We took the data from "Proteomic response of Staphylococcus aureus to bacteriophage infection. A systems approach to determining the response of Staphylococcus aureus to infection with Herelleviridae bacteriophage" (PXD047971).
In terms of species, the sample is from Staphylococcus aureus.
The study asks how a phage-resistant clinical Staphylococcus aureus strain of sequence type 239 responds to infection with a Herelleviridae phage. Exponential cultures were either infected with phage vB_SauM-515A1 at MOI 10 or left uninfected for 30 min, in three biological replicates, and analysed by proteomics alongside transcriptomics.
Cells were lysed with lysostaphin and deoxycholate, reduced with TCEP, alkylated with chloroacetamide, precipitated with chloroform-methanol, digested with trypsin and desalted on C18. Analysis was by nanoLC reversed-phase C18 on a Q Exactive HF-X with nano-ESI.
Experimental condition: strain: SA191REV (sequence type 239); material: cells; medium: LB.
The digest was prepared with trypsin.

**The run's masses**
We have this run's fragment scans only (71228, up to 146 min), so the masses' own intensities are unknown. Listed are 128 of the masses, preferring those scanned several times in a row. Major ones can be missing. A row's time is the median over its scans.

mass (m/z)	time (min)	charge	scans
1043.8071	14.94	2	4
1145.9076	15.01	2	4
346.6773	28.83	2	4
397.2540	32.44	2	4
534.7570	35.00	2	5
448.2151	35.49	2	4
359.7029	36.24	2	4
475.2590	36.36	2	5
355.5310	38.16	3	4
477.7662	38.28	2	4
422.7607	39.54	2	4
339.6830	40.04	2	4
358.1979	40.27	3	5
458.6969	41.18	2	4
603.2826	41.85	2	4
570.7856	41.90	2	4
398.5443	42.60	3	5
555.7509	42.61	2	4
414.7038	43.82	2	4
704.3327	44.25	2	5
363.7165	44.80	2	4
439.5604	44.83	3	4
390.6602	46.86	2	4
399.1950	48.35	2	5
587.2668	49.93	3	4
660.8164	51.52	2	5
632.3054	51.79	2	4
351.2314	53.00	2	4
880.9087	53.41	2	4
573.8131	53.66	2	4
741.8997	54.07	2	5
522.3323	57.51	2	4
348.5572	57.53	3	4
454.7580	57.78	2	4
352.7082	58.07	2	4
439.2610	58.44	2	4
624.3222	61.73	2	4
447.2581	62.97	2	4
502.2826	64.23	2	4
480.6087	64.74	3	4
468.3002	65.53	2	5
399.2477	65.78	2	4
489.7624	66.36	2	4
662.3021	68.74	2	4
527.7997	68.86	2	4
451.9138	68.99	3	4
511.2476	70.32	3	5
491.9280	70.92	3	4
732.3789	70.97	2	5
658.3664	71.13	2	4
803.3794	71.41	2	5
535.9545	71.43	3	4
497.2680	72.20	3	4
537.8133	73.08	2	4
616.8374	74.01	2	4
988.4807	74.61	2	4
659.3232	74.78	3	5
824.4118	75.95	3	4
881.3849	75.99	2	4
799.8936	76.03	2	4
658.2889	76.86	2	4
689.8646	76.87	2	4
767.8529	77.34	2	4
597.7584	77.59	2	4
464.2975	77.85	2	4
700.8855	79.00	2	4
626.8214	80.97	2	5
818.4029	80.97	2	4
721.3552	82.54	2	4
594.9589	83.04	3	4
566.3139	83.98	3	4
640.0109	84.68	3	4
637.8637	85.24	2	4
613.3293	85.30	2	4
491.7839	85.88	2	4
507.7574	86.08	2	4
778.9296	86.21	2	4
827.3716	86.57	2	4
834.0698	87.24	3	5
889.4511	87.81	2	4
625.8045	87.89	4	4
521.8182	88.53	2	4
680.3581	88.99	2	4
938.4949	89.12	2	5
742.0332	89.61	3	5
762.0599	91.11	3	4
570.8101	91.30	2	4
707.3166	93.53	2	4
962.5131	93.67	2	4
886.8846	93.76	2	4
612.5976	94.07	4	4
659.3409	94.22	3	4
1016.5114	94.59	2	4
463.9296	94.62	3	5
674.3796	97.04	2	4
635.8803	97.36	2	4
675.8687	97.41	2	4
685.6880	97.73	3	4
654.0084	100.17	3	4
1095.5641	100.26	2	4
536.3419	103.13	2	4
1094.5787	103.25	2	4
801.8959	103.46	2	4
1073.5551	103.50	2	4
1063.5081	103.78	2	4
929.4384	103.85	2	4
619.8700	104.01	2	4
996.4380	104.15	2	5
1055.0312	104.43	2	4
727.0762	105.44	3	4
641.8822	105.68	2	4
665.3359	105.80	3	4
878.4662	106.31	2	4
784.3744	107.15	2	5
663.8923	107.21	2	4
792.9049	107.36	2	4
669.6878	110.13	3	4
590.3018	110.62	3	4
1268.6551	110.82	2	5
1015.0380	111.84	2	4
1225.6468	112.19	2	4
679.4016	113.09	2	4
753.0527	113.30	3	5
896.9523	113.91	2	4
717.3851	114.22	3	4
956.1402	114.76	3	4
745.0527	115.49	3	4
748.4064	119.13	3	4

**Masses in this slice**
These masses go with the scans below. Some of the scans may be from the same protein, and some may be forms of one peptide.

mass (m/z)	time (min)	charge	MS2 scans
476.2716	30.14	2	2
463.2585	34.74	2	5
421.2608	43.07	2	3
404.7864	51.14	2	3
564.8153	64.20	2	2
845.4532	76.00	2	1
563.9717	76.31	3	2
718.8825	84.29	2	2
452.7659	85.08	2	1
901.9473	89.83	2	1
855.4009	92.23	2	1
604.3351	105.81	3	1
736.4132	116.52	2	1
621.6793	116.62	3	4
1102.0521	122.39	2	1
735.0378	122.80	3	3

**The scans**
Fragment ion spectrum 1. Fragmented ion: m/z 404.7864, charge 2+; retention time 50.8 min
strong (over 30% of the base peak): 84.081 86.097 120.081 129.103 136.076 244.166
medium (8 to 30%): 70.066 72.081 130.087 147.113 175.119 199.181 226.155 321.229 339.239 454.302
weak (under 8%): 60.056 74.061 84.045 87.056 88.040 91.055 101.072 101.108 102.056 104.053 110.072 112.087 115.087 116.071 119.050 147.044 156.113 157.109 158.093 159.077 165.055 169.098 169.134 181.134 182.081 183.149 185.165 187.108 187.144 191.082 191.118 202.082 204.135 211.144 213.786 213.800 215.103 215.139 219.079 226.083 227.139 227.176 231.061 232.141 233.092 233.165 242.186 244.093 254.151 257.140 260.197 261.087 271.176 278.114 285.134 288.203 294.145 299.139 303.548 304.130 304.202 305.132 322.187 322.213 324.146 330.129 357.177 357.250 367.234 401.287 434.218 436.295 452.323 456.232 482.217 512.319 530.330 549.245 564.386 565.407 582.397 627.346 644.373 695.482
ID: LKIPLPK
Match probability: 65%
Runners-up: LKILPPK - 5%
The order of two neighbouring residues is in doubt.
Peak identities for the first candidate:
- P immonium, 70.066
- K-NH3 immonium, 84.081
- L/I immonium, 86.097
- K immonium, 101.108
- y1-H2O, 129.103
- y1-NH3, 130.087
- y1, 147.113
- y2-H2O, 226.155
- y2-NH3, 227.139
- b2, 242.186
- y2, 244.166
- y3-H2O, 339.239
- y3, 357.250
- y4-H2O, 436.295
- b4, 452.323
- y4, 454.302
- b5, 565.407
- y6, 695.482

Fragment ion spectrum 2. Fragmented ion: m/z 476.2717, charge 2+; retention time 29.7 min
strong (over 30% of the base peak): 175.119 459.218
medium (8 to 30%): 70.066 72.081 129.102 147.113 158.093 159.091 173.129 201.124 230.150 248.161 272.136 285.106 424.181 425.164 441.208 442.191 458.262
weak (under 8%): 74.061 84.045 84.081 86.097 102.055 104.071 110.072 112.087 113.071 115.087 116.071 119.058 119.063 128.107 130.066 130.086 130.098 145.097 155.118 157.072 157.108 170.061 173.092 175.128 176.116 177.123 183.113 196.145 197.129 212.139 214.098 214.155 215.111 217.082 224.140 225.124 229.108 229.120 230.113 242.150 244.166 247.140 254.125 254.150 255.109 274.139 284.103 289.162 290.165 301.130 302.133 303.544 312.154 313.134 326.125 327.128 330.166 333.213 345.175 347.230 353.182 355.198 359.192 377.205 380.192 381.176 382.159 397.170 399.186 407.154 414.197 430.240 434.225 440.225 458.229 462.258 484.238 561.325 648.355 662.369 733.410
ID: unidentified

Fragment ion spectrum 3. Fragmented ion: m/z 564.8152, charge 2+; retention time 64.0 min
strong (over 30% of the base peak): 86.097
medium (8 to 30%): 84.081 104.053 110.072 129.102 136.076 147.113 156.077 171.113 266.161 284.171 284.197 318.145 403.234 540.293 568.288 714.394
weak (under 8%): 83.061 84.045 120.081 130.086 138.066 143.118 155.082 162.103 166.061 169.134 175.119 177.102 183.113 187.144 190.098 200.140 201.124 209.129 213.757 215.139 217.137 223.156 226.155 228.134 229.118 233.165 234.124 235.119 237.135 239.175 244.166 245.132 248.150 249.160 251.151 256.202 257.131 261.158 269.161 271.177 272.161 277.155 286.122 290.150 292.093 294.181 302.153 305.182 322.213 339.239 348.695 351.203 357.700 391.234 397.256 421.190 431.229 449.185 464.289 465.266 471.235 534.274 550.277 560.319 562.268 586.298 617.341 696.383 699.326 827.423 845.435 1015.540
ID: IGIMPGYIHK
Match probability: 99%
Runners-up: nothing close
Peak identities:
- K-NH3 immonium, 84.081
- L/I immonium, 86.097
- M immonium, 104.053
- H immonium, 110.072
- y1-H2O, 129.102
- y1-NH3, 130.086
- Y immonium, 136.076
- a2, 143.118
- y1, 147.113
- internal-PG, 155.082
- b2, 171.113
- internal-IM-CO, 217.137
- internal-IH-CO, 223.156
- internal-IM, 245.132
- internal-YI-CO, 249.160
- internal-IH, 251.151
- a3, 256.202
- y2-H2O, 266.161
- internal-YI, 277.155
- y2, 284.171
- b3, 284.197
- internal-MPG, 286.122
- internal-GIM, 302.153
- internal-PGY, 318.145
- y6²⁺, 357.700
- y3, 397.256
- internal-PGYI, 431.229
- internal-MPGY, 449.185
- internal-GYIH, 471.235
- y4, 560.319
- internal-PGYIH, 568.288
- y5, 617.341
- y6, 714.394
- y7, 845.435
- y9, 1015.540

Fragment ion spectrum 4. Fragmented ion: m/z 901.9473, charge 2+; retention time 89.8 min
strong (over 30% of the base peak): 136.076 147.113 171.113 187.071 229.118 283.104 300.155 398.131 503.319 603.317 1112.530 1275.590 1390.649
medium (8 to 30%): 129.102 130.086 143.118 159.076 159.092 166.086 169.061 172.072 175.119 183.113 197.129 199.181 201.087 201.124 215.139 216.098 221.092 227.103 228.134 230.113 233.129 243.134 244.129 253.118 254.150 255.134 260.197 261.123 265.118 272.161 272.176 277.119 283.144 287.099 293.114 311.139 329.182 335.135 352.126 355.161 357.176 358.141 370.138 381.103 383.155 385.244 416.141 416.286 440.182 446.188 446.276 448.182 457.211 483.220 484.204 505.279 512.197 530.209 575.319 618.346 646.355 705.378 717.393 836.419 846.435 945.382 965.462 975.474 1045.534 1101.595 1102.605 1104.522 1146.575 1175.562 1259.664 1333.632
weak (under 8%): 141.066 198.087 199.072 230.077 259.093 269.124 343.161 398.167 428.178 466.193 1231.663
ID: IGEIGGTAEEEAAEWIK
Match probability: 99%
Runners-up: nothing close
Peak identities:
- y1-H2O, 129.102
- y1-NH3, 130.086
- a2, 143.118
- y1, 147.113
- W immonium, 159.092
- b2, 171.113
- internal-GGT-H2O, 198.087
- internal-GGT, 216.098
- internal-IGG, 228.134
- internal-GTA, 230.113
- y2, 260.197
- a3, 272.161
- b3, 300.155
- internal-IGGT, 329.182
- internal-GEIG, 357.176
- y3, 446.276
- y4, 575.319
- y5, 646.355
- y6, 717.393
- y7, 846.435
- y8, 975.474
- y9, 1104.522
- y10, 1175.562
- y12, 1333.632
- y13, 1390.649

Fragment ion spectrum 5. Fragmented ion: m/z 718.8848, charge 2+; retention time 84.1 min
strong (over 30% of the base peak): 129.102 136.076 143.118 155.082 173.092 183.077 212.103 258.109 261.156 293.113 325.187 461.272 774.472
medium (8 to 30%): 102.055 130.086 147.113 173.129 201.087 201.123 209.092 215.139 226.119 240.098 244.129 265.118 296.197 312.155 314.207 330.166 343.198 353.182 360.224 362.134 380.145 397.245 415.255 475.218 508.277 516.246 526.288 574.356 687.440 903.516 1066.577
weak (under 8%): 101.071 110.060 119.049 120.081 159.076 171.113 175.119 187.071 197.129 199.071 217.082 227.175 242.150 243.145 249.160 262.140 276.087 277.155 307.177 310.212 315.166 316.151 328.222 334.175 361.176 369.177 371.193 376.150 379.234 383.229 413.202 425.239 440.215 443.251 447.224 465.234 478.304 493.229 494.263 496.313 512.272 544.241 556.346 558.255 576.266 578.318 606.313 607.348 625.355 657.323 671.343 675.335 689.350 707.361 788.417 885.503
ID: EAGIYESLLTVNK
Match probability: 99%
Runners-up: nothing close
Peak identities:
- a1, 102.055
- y1-H2O, 129.102
- y1-NH3, 130.086
- Y immonium, 136.076
- internal-GI-CO, 143.118
- y1, 147.113
- internal-GI, 171.113
- a2, 173.092
- internal-SL-CO, 173.129
- b2-H2O, 183.077
- internal-LT-H2O, 197.129
- internal-ES-H2O, 199.071
- b2, 201.087
- internal-SL, 201.123
- internal-LT, 215.139
- internal-ES, 217.082
- internal-LL, 227.175
- b3-H2O, 240.098
- internal-AGI, 242.150
- y2-H2O, 243.145
- y2-NH3, 244.129
- internal-IY-CO, 249.160
- b3, 258.109
- y2, 261.156
- internal-YE-CO, 265.118
- internal-IY, 277.155
- internal-YE, 293.113
- internal-SLL-H2O, 296.197
- internal-LLT-H2O, 310.212
- internal-ESL-H2O, 312.155
- internal-SLL, 314.207
- internal-TVN, 315.166
- internal-LLT, 328.222
- internal-ESL, 330.166
- internal-GIY, 334.175
- y3-NH3, 343.198
- b4-H2O, 353.182
- y3, 360.224
- internal-YES-H2O, 362.134
- b4, 371.193
- internal-YES, 380.145
- internal-SLLT, 415.255
- y8-H2O²⁺, 443.251
- y4, 461.272
- internal-IYES, 493.229
- b5-H2O, 516.246
- y5-H2O, 556.346
- y5, 574.356
- y6, 687.440
- y7, 774.472
- y8-H2O, 885.503
- y8, 903.516
- y9, 1066.577

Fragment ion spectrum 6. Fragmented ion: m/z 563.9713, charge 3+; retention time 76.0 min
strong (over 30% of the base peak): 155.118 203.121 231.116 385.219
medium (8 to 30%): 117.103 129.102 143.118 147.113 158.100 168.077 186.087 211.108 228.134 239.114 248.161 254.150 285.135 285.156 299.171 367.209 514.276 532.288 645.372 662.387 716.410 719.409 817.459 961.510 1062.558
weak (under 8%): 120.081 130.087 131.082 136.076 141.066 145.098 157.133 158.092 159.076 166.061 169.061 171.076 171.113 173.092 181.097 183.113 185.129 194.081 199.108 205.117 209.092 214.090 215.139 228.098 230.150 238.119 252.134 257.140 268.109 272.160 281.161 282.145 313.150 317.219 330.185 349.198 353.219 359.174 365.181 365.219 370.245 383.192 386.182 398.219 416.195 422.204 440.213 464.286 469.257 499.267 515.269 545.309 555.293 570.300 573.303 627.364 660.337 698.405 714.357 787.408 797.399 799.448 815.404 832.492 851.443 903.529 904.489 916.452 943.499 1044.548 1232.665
ID: VMVQGITGSTALFHTK
Match probability: 99%
Runners-up: nothing close
Peak identities:
- F immonium, 120.081
- y1-H2O, 129.102
- y1-NH3, 130.087
- internal-TG-CO, 131.082
- internal-TG-H2O, 141.066
- internal-GI-CO, 143.118
- internal-TA-CO, 145.098
- y1, 147.113
- internal-AL-CO, 157.133
- internal-QG-CO, 158.092
- internal-TG, 159.076
- internal-GI, 171.113
- internal-TA, 173.092
- internal-AL, 185.129
- internal-QG, 186.087
- a2, 203.121
- internal-IT, 215.139
- internal-VQ, 228.134
- y2-H2O, 230.150
- b2, 231.116
- internal-HT, 239.114
- y2, 248.161
- internal-GIT-H2O, 254.150
- internal-FH-CO, 257.140
- internal-GIT, 272.160
- internal-FH, 285.135
- internal-VQG, 285.156
- internal-QGI, 299.171
- b3, 330.185
- internal-MVQ, 359.174
- y3-H2O, 367.209
- y3, 385.219
- internal-FHT, 386.182
- internal-LFH, 398.219
- internal-MVQG, 416.195
- internal-ALFH, 469.257
- internal-LFHT, 499.267
- y4-H2O, 514.276
- b5, 515.269
- y4, 532.288
- y5-H2O, 627.364
- y5, 645.372
- y6-H2O, 698.405
- y6, 716.410
- y15-NH3²⁺, 787.408
- y7-H2O, 799.448
- y7, 817.459
- y8, 904.489
- y9-H2O, 943.499
- y9, 961.510
- y10-H2O, 1044.548
- y10, 1062.558
- y12, 1232.665

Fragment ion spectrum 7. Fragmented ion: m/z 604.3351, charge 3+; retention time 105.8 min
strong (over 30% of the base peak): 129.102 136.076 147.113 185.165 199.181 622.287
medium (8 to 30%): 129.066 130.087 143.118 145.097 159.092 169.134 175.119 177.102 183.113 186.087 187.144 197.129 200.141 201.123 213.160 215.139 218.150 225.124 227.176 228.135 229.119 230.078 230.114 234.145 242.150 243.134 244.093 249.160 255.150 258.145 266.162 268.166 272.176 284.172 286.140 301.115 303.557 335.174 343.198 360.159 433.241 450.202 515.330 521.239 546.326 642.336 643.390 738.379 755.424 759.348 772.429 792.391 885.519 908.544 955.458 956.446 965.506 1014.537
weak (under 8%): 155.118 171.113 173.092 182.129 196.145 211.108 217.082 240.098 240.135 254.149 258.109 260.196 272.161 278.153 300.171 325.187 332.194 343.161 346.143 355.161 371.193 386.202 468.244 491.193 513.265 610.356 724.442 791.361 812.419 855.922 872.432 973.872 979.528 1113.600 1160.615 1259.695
ID: LITQLATLYGLTADGMK as its M+2 isotope
Match probability: 99%
Runners-up: nothing close
Peak identities:
- y1-H2O, 129.102
- y1-NH3, 130.087
- Y immonium, 136.076
- y1, 147.113
- a2, 199.181
- b2, 227.176
- internal-ADG, 244.093
- internal-GLT-H2O, 254.149
- internal-GLT, 272.161
- y2, 278.153
- internal-ITQ-H2O, 325.187
- y3, 335.174
- internal-ITQ, 343.198
- y4, 450.202
- y5, 521.239
- y6, 622.287
- y8, 792.391
- y9, 955.458

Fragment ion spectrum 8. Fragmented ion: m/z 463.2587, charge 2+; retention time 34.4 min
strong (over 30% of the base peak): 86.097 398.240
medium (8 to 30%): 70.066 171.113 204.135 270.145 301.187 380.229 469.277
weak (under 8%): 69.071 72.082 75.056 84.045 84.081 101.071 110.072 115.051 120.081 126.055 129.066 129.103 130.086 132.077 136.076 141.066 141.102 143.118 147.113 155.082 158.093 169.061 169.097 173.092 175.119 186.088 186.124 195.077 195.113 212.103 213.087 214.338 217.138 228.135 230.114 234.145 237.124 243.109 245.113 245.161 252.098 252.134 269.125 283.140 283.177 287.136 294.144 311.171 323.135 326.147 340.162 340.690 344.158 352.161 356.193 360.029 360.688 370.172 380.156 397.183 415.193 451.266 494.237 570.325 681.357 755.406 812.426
ID: IGGQTAPPGK
Match probability: 99%
Runners-up: nothing close
Peak identities:
- P immonium, 70.066
- Q-NH3 immonium, 84.045
- K-NH3 immonium, 84.081
- L/I immonium, 86.097
- Q immonium, 101.071
- internal-GG, 115.051
- y1-H2O, 129.103
- y1-NH3, 130.086
- internal-AP-CO, 141.102
- a2, 143.118
- y1, 147.113
- internal-PG, 155.082
- internal-GQ-CO, 158.093
- internal-AP, 169.097
- b2, 171.113
- internal-TA, 173.092
- internal-GQ, 186.088
- y2-H2O, 186.124
- internal-PP, 195.113
- y2, 204.135
- internal-QT-H2O, 212.103
- b3, 228.135
- internal-QT, 230.114
- internal-GGQ, 243.109
- internal-PPG, 252.134
- internal-GQT-H2O, 269.125
- internal-TAP, 270.145
- y3-H2O, 283.177
- internal-GQT, 287.136
- y3, 301.187
- y7-H2O²⁺, 340.690
- internal-GGQT, 344.158
- b4, 356.193
- y4-H2O, 380.229
- y4, 398.240
- y5, 469.277
- y6, 570.325
- y7-NH3, 681.357
- y8, 755.406
- y9, 812.426

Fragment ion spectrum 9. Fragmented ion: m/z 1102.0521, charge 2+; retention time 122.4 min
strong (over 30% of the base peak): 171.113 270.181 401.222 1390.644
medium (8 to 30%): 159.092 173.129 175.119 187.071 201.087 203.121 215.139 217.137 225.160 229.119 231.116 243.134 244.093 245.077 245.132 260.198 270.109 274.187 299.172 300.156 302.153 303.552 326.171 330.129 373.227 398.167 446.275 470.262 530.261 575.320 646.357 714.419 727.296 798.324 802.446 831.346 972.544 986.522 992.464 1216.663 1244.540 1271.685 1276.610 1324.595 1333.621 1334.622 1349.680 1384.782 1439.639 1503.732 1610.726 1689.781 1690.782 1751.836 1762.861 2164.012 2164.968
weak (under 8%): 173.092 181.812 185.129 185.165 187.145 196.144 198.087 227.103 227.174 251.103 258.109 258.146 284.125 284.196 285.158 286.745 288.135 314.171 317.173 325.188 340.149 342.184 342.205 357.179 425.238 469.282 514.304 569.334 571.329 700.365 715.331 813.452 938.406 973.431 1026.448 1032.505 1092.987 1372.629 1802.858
Against scan 4, this peptide measures about 400.21 Da heavier. Recurring here: that scan's y2, y3, y4, y5, y12 and y13. Shifted by that mass: scan 4's b2 to 571.329 (b6 here), b3 to 700.365 (b7 here).
ID: AVVMIGEIGGTAEEEAAEWIK
Match probability: 99%
Runners-up: nothing close
Peak identities:
- W immonium, 159.092
- b2, 171.113
- y2, 260.198
- b3, 270.181
- internal-IGE, 300.156
- internal-MIG, 302.153
- internal-AEE, 330.129
- internal-GEIG, 357.179
- a4, 373.227
- b4, 401.222
- y3, 446.275
- b5, 514.304
- b6, 571.329
- y4, 575.320
- y5, 646.357
- b7, 700.365
- b8, 813.452
- y11, 1276.610
- y12, 1333.621
- y12 M+1, 1334.622
- y13-H2O, 1372.629
- y13, 1390.644
- y14, 1503.732
- y16, 1689.781
- y16 M+1, 1690.782
- y17, 1802.858

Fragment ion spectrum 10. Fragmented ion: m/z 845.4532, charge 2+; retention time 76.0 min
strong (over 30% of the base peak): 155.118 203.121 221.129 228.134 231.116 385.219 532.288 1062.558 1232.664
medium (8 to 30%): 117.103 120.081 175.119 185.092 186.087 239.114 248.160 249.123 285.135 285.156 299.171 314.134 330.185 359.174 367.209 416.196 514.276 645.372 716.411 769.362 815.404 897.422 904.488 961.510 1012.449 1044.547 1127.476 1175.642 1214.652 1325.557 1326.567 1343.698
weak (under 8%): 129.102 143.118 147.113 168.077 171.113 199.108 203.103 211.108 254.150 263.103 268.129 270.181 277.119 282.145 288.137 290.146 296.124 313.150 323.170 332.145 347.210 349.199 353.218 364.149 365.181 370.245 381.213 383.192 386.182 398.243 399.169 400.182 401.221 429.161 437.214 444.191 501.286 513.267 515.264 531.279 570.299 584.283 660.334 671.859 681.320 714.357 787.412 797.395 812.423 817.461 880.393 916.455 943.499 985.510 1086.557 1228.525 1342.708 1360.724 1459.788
The same neutral mass as scan 6, at another charge and at about the same time. Shared peaks include scan 6's y4, y5, y6, y7, y8, y9, y10 and y12.
ID: VMVQGITGSTALFHTK
Match probability: 99%
Runners-up: nothing close
Peak identities:
- F immonium, 120.081
- y1-H2O, 129.102
- internal-GI-CO, 143.118
- y1, 147.113
- internal-GI, 171.113
- internal-QG, 186.087
- a2, 203.121
- internal-VQ, 228.134
- b2, 231.116
- internal-HT, 239.114
- y2, 248.160
- internal-FH, 285.135
- internal-VQG, 285.156
- internal-QGI, 299.171
- b3, 330.185
- internal-MVQ, 359.174
- y3-H2O, 367.209
- y3, 385.219
- internal-FHT, 386.182
- internal-VQGI, 398.243
- internal-MVQG, 416.196
- y4-H2O, 514.276
- b5, 515.264
- y4, 532.288
- y5, 645.372
- y13-H2O²⁺, 671.859
- y6, 716.411
- y15-NH3²⁺, 787.412
- y7, 817.461
- y8, 904.488
- y9-H2O, 943.499
- y9, 961.510
- y10-H2O, 1044.547
- y10, 1062.558
- y11, 1175.642
- y12-H2O, 1214.652
- y12, 1232.664
- y13-H2O, 1342.708
- y13-NH3, 1343.698
- y13, 1360.724
- y14, 1459.788
Likely also present: TFDPTDDQGQFFDR (2+), giving y1 175.119, b2 249.123, y2 290.146, b3 364.149, y3 437.214, y4 584.283, y6 769.362, y7 897.422, y8 1012.449, y9 1127.476, y10 1228.525

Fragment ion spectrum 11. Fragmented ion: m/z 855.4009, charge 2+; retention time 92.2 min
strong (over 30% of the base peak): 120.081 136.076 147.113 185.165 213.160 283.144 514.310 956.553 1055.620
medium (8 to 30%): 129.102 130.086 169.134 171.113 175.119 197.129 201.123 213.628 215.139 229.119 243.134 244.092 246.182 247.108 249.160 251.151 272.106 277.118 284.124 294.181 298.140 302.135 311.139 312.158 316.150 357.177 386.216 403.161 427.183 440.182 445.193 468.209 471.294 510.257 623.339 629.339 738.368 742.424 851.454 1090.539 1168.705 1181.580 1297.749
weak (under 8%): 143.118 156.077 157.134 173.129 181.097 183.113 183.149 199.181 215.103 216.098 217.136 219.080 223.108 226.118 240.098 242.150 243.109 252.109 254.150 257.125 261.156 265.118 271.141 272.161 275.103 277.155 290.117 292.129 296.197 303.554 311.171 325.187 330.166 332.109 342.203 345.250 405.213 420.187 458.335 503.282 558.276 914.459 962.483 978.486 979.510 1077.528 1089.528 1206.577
ID: YFEYQQIDLSEFK
Match probability: 90%
Runners-up: nothing close
Peak identities:
- F immonium, 120.081
- y1-H2O, 129.102
- y1-NH3, 130.086
- Y immonium, 136.076
- y1, 147.113
- y2-NH3, 277.155
- a2, 283.144
- y2, 294.181
- internal-DLS-H2O, 298.140
- b2, 311.139
- internal-LSE-H2O, 312.158
- internal-DLS, 316.150
- internal-LSE, 330.166
- internal-IDL, 342.203
- internal-QID, 357.177
- y3-H2O, 405.213
- internal-YQQ, 420.187
- b3, 440.182
- internal-DLSE, 445.193
- y4, 510.257
- y5, 623.339
- y6, 738.368
- y7, 851.454
- y8-NH3, 962.483
- y8, 979.510
- y9-NH3, 1090.539

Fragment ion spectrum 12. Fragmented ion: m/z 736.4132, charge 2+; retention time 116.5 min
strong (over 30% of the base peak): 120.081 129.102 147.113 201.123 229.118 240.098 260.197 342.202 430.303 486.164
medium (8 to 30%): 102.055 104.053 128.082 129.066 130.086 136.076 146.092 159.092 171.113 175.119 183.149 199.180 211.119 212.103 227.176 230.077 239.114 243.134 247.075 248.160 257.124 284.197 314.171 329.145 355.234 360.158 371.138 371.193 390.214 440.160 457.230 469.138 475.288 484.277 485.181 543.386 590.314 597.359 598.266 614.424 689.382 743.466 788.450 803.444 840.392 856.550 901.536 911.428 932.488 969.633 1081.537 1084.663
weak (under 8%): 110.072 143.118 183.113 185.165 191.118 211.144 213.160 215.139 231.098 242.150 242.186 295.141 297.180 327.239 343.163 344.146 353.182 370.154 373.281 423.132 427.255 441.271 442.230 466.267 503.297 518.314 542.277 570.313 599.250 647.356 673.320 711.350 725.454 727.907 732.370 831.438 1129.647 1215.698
ID: QQMDLLEAIGLLK
Match probability: 99%
Runners-up: nothing close
Peak identities:
- E immonium, 102.055
- M immonium, 104.053
- y1-H2O, 129.102
- y1-NH3, 130.086
- y1, 147.113
- b2-H2O, 239.114
- b2-NH3, 240.098
- internal-AIG, 242.150
- y2-H2O, 242.186
- b2, 257.124
- y2, 260.197
- internal-IGL, 284.197
- internal-LEA, 314.171
- internal-DLL, 342.202
- internal-AIGL, 355.234
- internal-MDL, 360.158
- b3-H2O, 370.154
- b3-NH3, 371.138
- internal-EAIG, 371.193
- y3, 373.281
- internal-LLEA, 427.255
- y4, 430.303
- b4-H2O, 485.181
- b4-NH3, 486.164
- y5, 543.386
- b5-H2O, 598.266
- b5-NH3, 599.250
- y6, 614.424
- b6-H2O, 711.350
- y7-H2O, 725.454
- y7, 743.466
- b7-H2O, 840.392
- y8, 856.550
- b8-H2O, 911.428
- y9, 969.633
- b10-H2O, 1081.537
- y10, 1084.663
- y11, 1215.698

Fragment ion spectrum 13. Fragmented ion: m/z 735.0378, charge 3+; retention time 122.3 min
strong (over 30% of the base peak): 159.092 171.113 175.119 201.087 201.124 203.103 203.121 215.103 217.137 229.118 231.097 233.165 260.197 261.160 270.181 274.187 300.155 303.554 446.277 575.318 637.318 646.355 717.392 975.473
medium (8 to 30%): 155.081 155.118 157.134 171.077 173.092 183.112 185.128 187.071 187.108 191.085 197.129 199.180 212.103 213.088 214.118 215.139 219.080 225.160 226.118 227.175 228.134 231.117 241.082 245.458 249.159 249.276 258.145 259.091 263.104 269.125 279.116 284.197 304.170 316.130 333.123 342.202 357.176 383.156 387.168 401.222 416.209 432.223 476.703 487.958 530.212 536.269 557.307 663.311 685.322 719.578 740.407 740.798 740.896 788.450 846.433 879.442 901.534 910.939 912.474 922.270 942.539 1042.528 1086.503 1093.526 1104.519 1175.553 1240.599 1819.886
The same neutral mass as scan 9, in a different charge state and at about the same time. Recurring here: scan 9's b2, b3, b4, y2, y3, y4 and y5.
ID: AVVMIGEIGGTAEEEAAEWIK
Match probability: 99%
Runners-up: nothing close
Peak identities:
- W immonium, 159.092
- b2, 171.113
- internal-IGG, 228.134
- y2, 260.197
- b3, 270.181
- internal-IGE, 300.155
- internal-GEIG, 357.176
- internal-AEW, 387.168
- b4, 401.222
- y3, 446.277
- y4-H2O, 557.307
- y4, 575.318
- y5, 646.355
- y6, 717.392
- y7, 846.433
- y8, 975.473
- y9-H2O, 1086.503
- y9, 1104.519
- y10, 1175.553

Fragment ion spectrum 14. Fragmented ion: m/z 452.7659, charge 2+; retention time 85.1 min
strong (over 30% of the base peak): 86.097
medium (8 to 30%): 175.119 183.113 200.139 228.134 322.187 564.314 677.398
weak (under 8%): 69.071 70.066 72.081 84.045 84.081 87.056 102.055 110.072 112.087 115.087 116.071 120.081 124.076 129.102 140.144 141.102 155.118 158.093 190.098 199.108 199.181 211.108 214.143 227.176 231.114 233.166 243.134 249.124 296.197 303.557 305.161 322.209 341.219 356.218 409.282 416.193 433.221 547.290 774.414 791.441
ID: INLLEFR
Match probability: 99%
Runners-up: nothing close
Peak identities:
- E-H2O immonium, 84.045
- L/I immonium, 86.097
- N immonium, 87.056
- E immonium, 102.055
- R-NH3 immonium, 112.087
- F immonium, 120.081
- y1-NH3, 158.093
- y1, 175.119
- internal-LL-CO, 199.181
- a2, 200.139
- b2-NH3, 211.108
- internal-LL, 227.176
- b2, 228.134
- internal-LE, 243.134
- y2-NH3, 305.161
- y2, 322.187
- b3, 341.219
- internal-LLE, 356.218
- y3-H2O, 433.221
- y4-NH3, 547.290
- y4, 564.314
- y5, 677.398
- y6-NH3, 774.414
- y6, 791.441

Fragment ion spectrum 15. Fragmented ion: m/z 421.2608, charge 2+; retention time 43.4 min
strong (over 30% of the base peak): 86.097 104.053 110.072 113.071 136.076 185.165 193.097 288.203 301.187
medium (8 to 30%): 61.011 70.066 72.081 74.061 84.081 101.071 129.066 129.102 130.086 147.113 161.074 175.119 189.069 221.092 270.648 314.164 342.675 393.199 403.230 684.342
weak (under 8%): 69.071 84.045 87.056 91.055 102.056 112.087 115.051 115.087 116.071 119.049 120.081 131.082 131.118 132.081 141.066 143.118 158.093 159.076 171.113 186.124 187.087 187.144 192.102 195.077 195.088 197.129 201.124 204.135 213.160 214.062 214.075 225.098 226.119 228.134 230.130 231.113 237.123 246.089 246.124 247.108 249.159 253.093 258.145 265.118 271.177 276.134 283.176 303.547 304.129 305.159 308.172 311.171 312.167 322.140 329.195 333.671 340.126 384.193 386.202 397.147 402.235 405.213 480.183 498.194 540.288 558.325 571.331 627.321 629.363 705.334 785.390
ID: IVAGVTPGK
Match probability: 99%
Runners-up: nothing close
Peak identities:
- P immonium, 70.066
- V immonium, 72.081
- T immonium, 74.061
- K-NH3 immonium, 84.081
- L/I immonium, 86.097
- y1-H2O, 129.102
- y1-NH3, 130.086
- y1, 147.113
- a2, 185.165
- y2-H2O, 186.124
- y2, 204.135
- b2, 213.160
- internal-VAG, 228.134
- internal-GVT, 258.145
- y3-H2O, 283.176
- y3, 301.187
- y4, 402.235
- y6, 558.325
- y7, 629.363
Likely also present: AGMGYTGSHDLR (3+), giving b2 129.066, y1 175.119, y2 288.203, y3 403.230, y4 540.288, y5 627.321, y6 684.342, y7 785.390

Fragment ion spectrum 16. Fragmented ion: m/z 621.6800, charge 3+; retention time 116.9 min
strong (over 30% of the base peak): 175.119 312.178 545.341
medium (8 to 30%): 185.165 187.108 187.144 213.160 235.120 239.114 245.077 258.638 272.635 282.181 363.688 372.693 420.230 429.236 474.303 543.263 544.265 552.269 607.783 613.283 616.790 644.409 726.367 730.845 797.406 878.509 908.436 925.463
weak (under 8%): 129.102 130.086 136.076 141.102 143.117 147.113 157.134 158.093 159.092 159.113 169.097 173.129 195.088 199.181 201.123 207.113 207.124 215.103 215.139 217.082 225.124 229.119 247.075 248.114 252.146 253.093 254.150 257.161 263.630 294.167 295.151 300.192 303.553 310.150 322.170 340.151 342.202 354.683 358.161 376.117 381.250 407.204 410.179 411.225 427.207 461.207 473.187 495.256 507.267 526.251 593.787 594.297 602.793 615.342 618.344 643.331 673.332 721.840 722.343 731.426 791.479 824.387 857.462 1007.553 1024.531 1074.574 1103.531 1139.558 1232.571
ID: no peptide assigned
Several fragments fit a peptide of similar m/z: HTAPHVTLMDEIDVQALWDHR (4+), giving y1 175.119, b2 239.114, b3 310.150, y2 312.178, b4 407.204, y3 427.207, b5 544.265, y4 613.283, b6 643.331, y5 726.367, y6 797.406, b8 857.462, y7 925.463, y8 1024.531, b10 1103.531, y9 1139.558, b11 1232.571

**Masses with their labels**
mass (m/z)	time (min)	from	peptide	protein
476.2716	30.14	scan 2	unknown	-
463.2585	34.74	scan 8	IGGQTAPPGK	sucD
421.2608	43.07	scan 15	IVAGVTPGK	sucD
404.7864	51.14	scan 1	LKIPLPK (uncertain)	-
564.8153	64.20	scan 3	IGIMPGYIHK	sucD
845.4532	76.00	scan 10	VMVQGITGSTALFHTK	sucD
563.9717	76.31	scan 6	VMVQGITGSTALFHTK	sucD
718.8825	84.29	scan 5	EAGIYESLLTVNK	sucD
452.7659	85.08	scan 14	INLLEFR	dnaB
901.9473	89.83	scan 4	IGEIGGTAEEEAAEWIK	sucD
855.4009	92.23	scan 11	YFEYQQIDLSEFK	dnaB
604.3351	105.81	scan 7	LITQLATLYGLTADGMK as its M+2 isotope	dnaB
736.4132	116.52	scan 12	QQMDLLEAIGLLK	dnaB
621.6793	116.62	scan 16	unknown	-
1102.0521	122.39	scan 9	AVVMIGEIGGTAEEEAAEWIK	sucD
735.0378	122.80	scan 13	AVVMIGEIGGTAEEEAAEWIK	sucD

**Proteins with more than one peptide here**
- Scans 3, 4, 5, 6, 8, 9, 10, 13 and 15: 7 peptides of Succinate--CoA ligase [ADP-forming] subunit alpha (sucD, P66866). These scans cover residues 11-26, 35-43, 135-144, 203-223, 234-243 and 290-302 of its 302 residues.
- Scans 7, 11, 12 and 14: 4 peptides of Helicase loader DnaB (dnaB, A0A8G2M768). These scans cover residues 76-95, 145-157 and 223-239 of its 466 residues.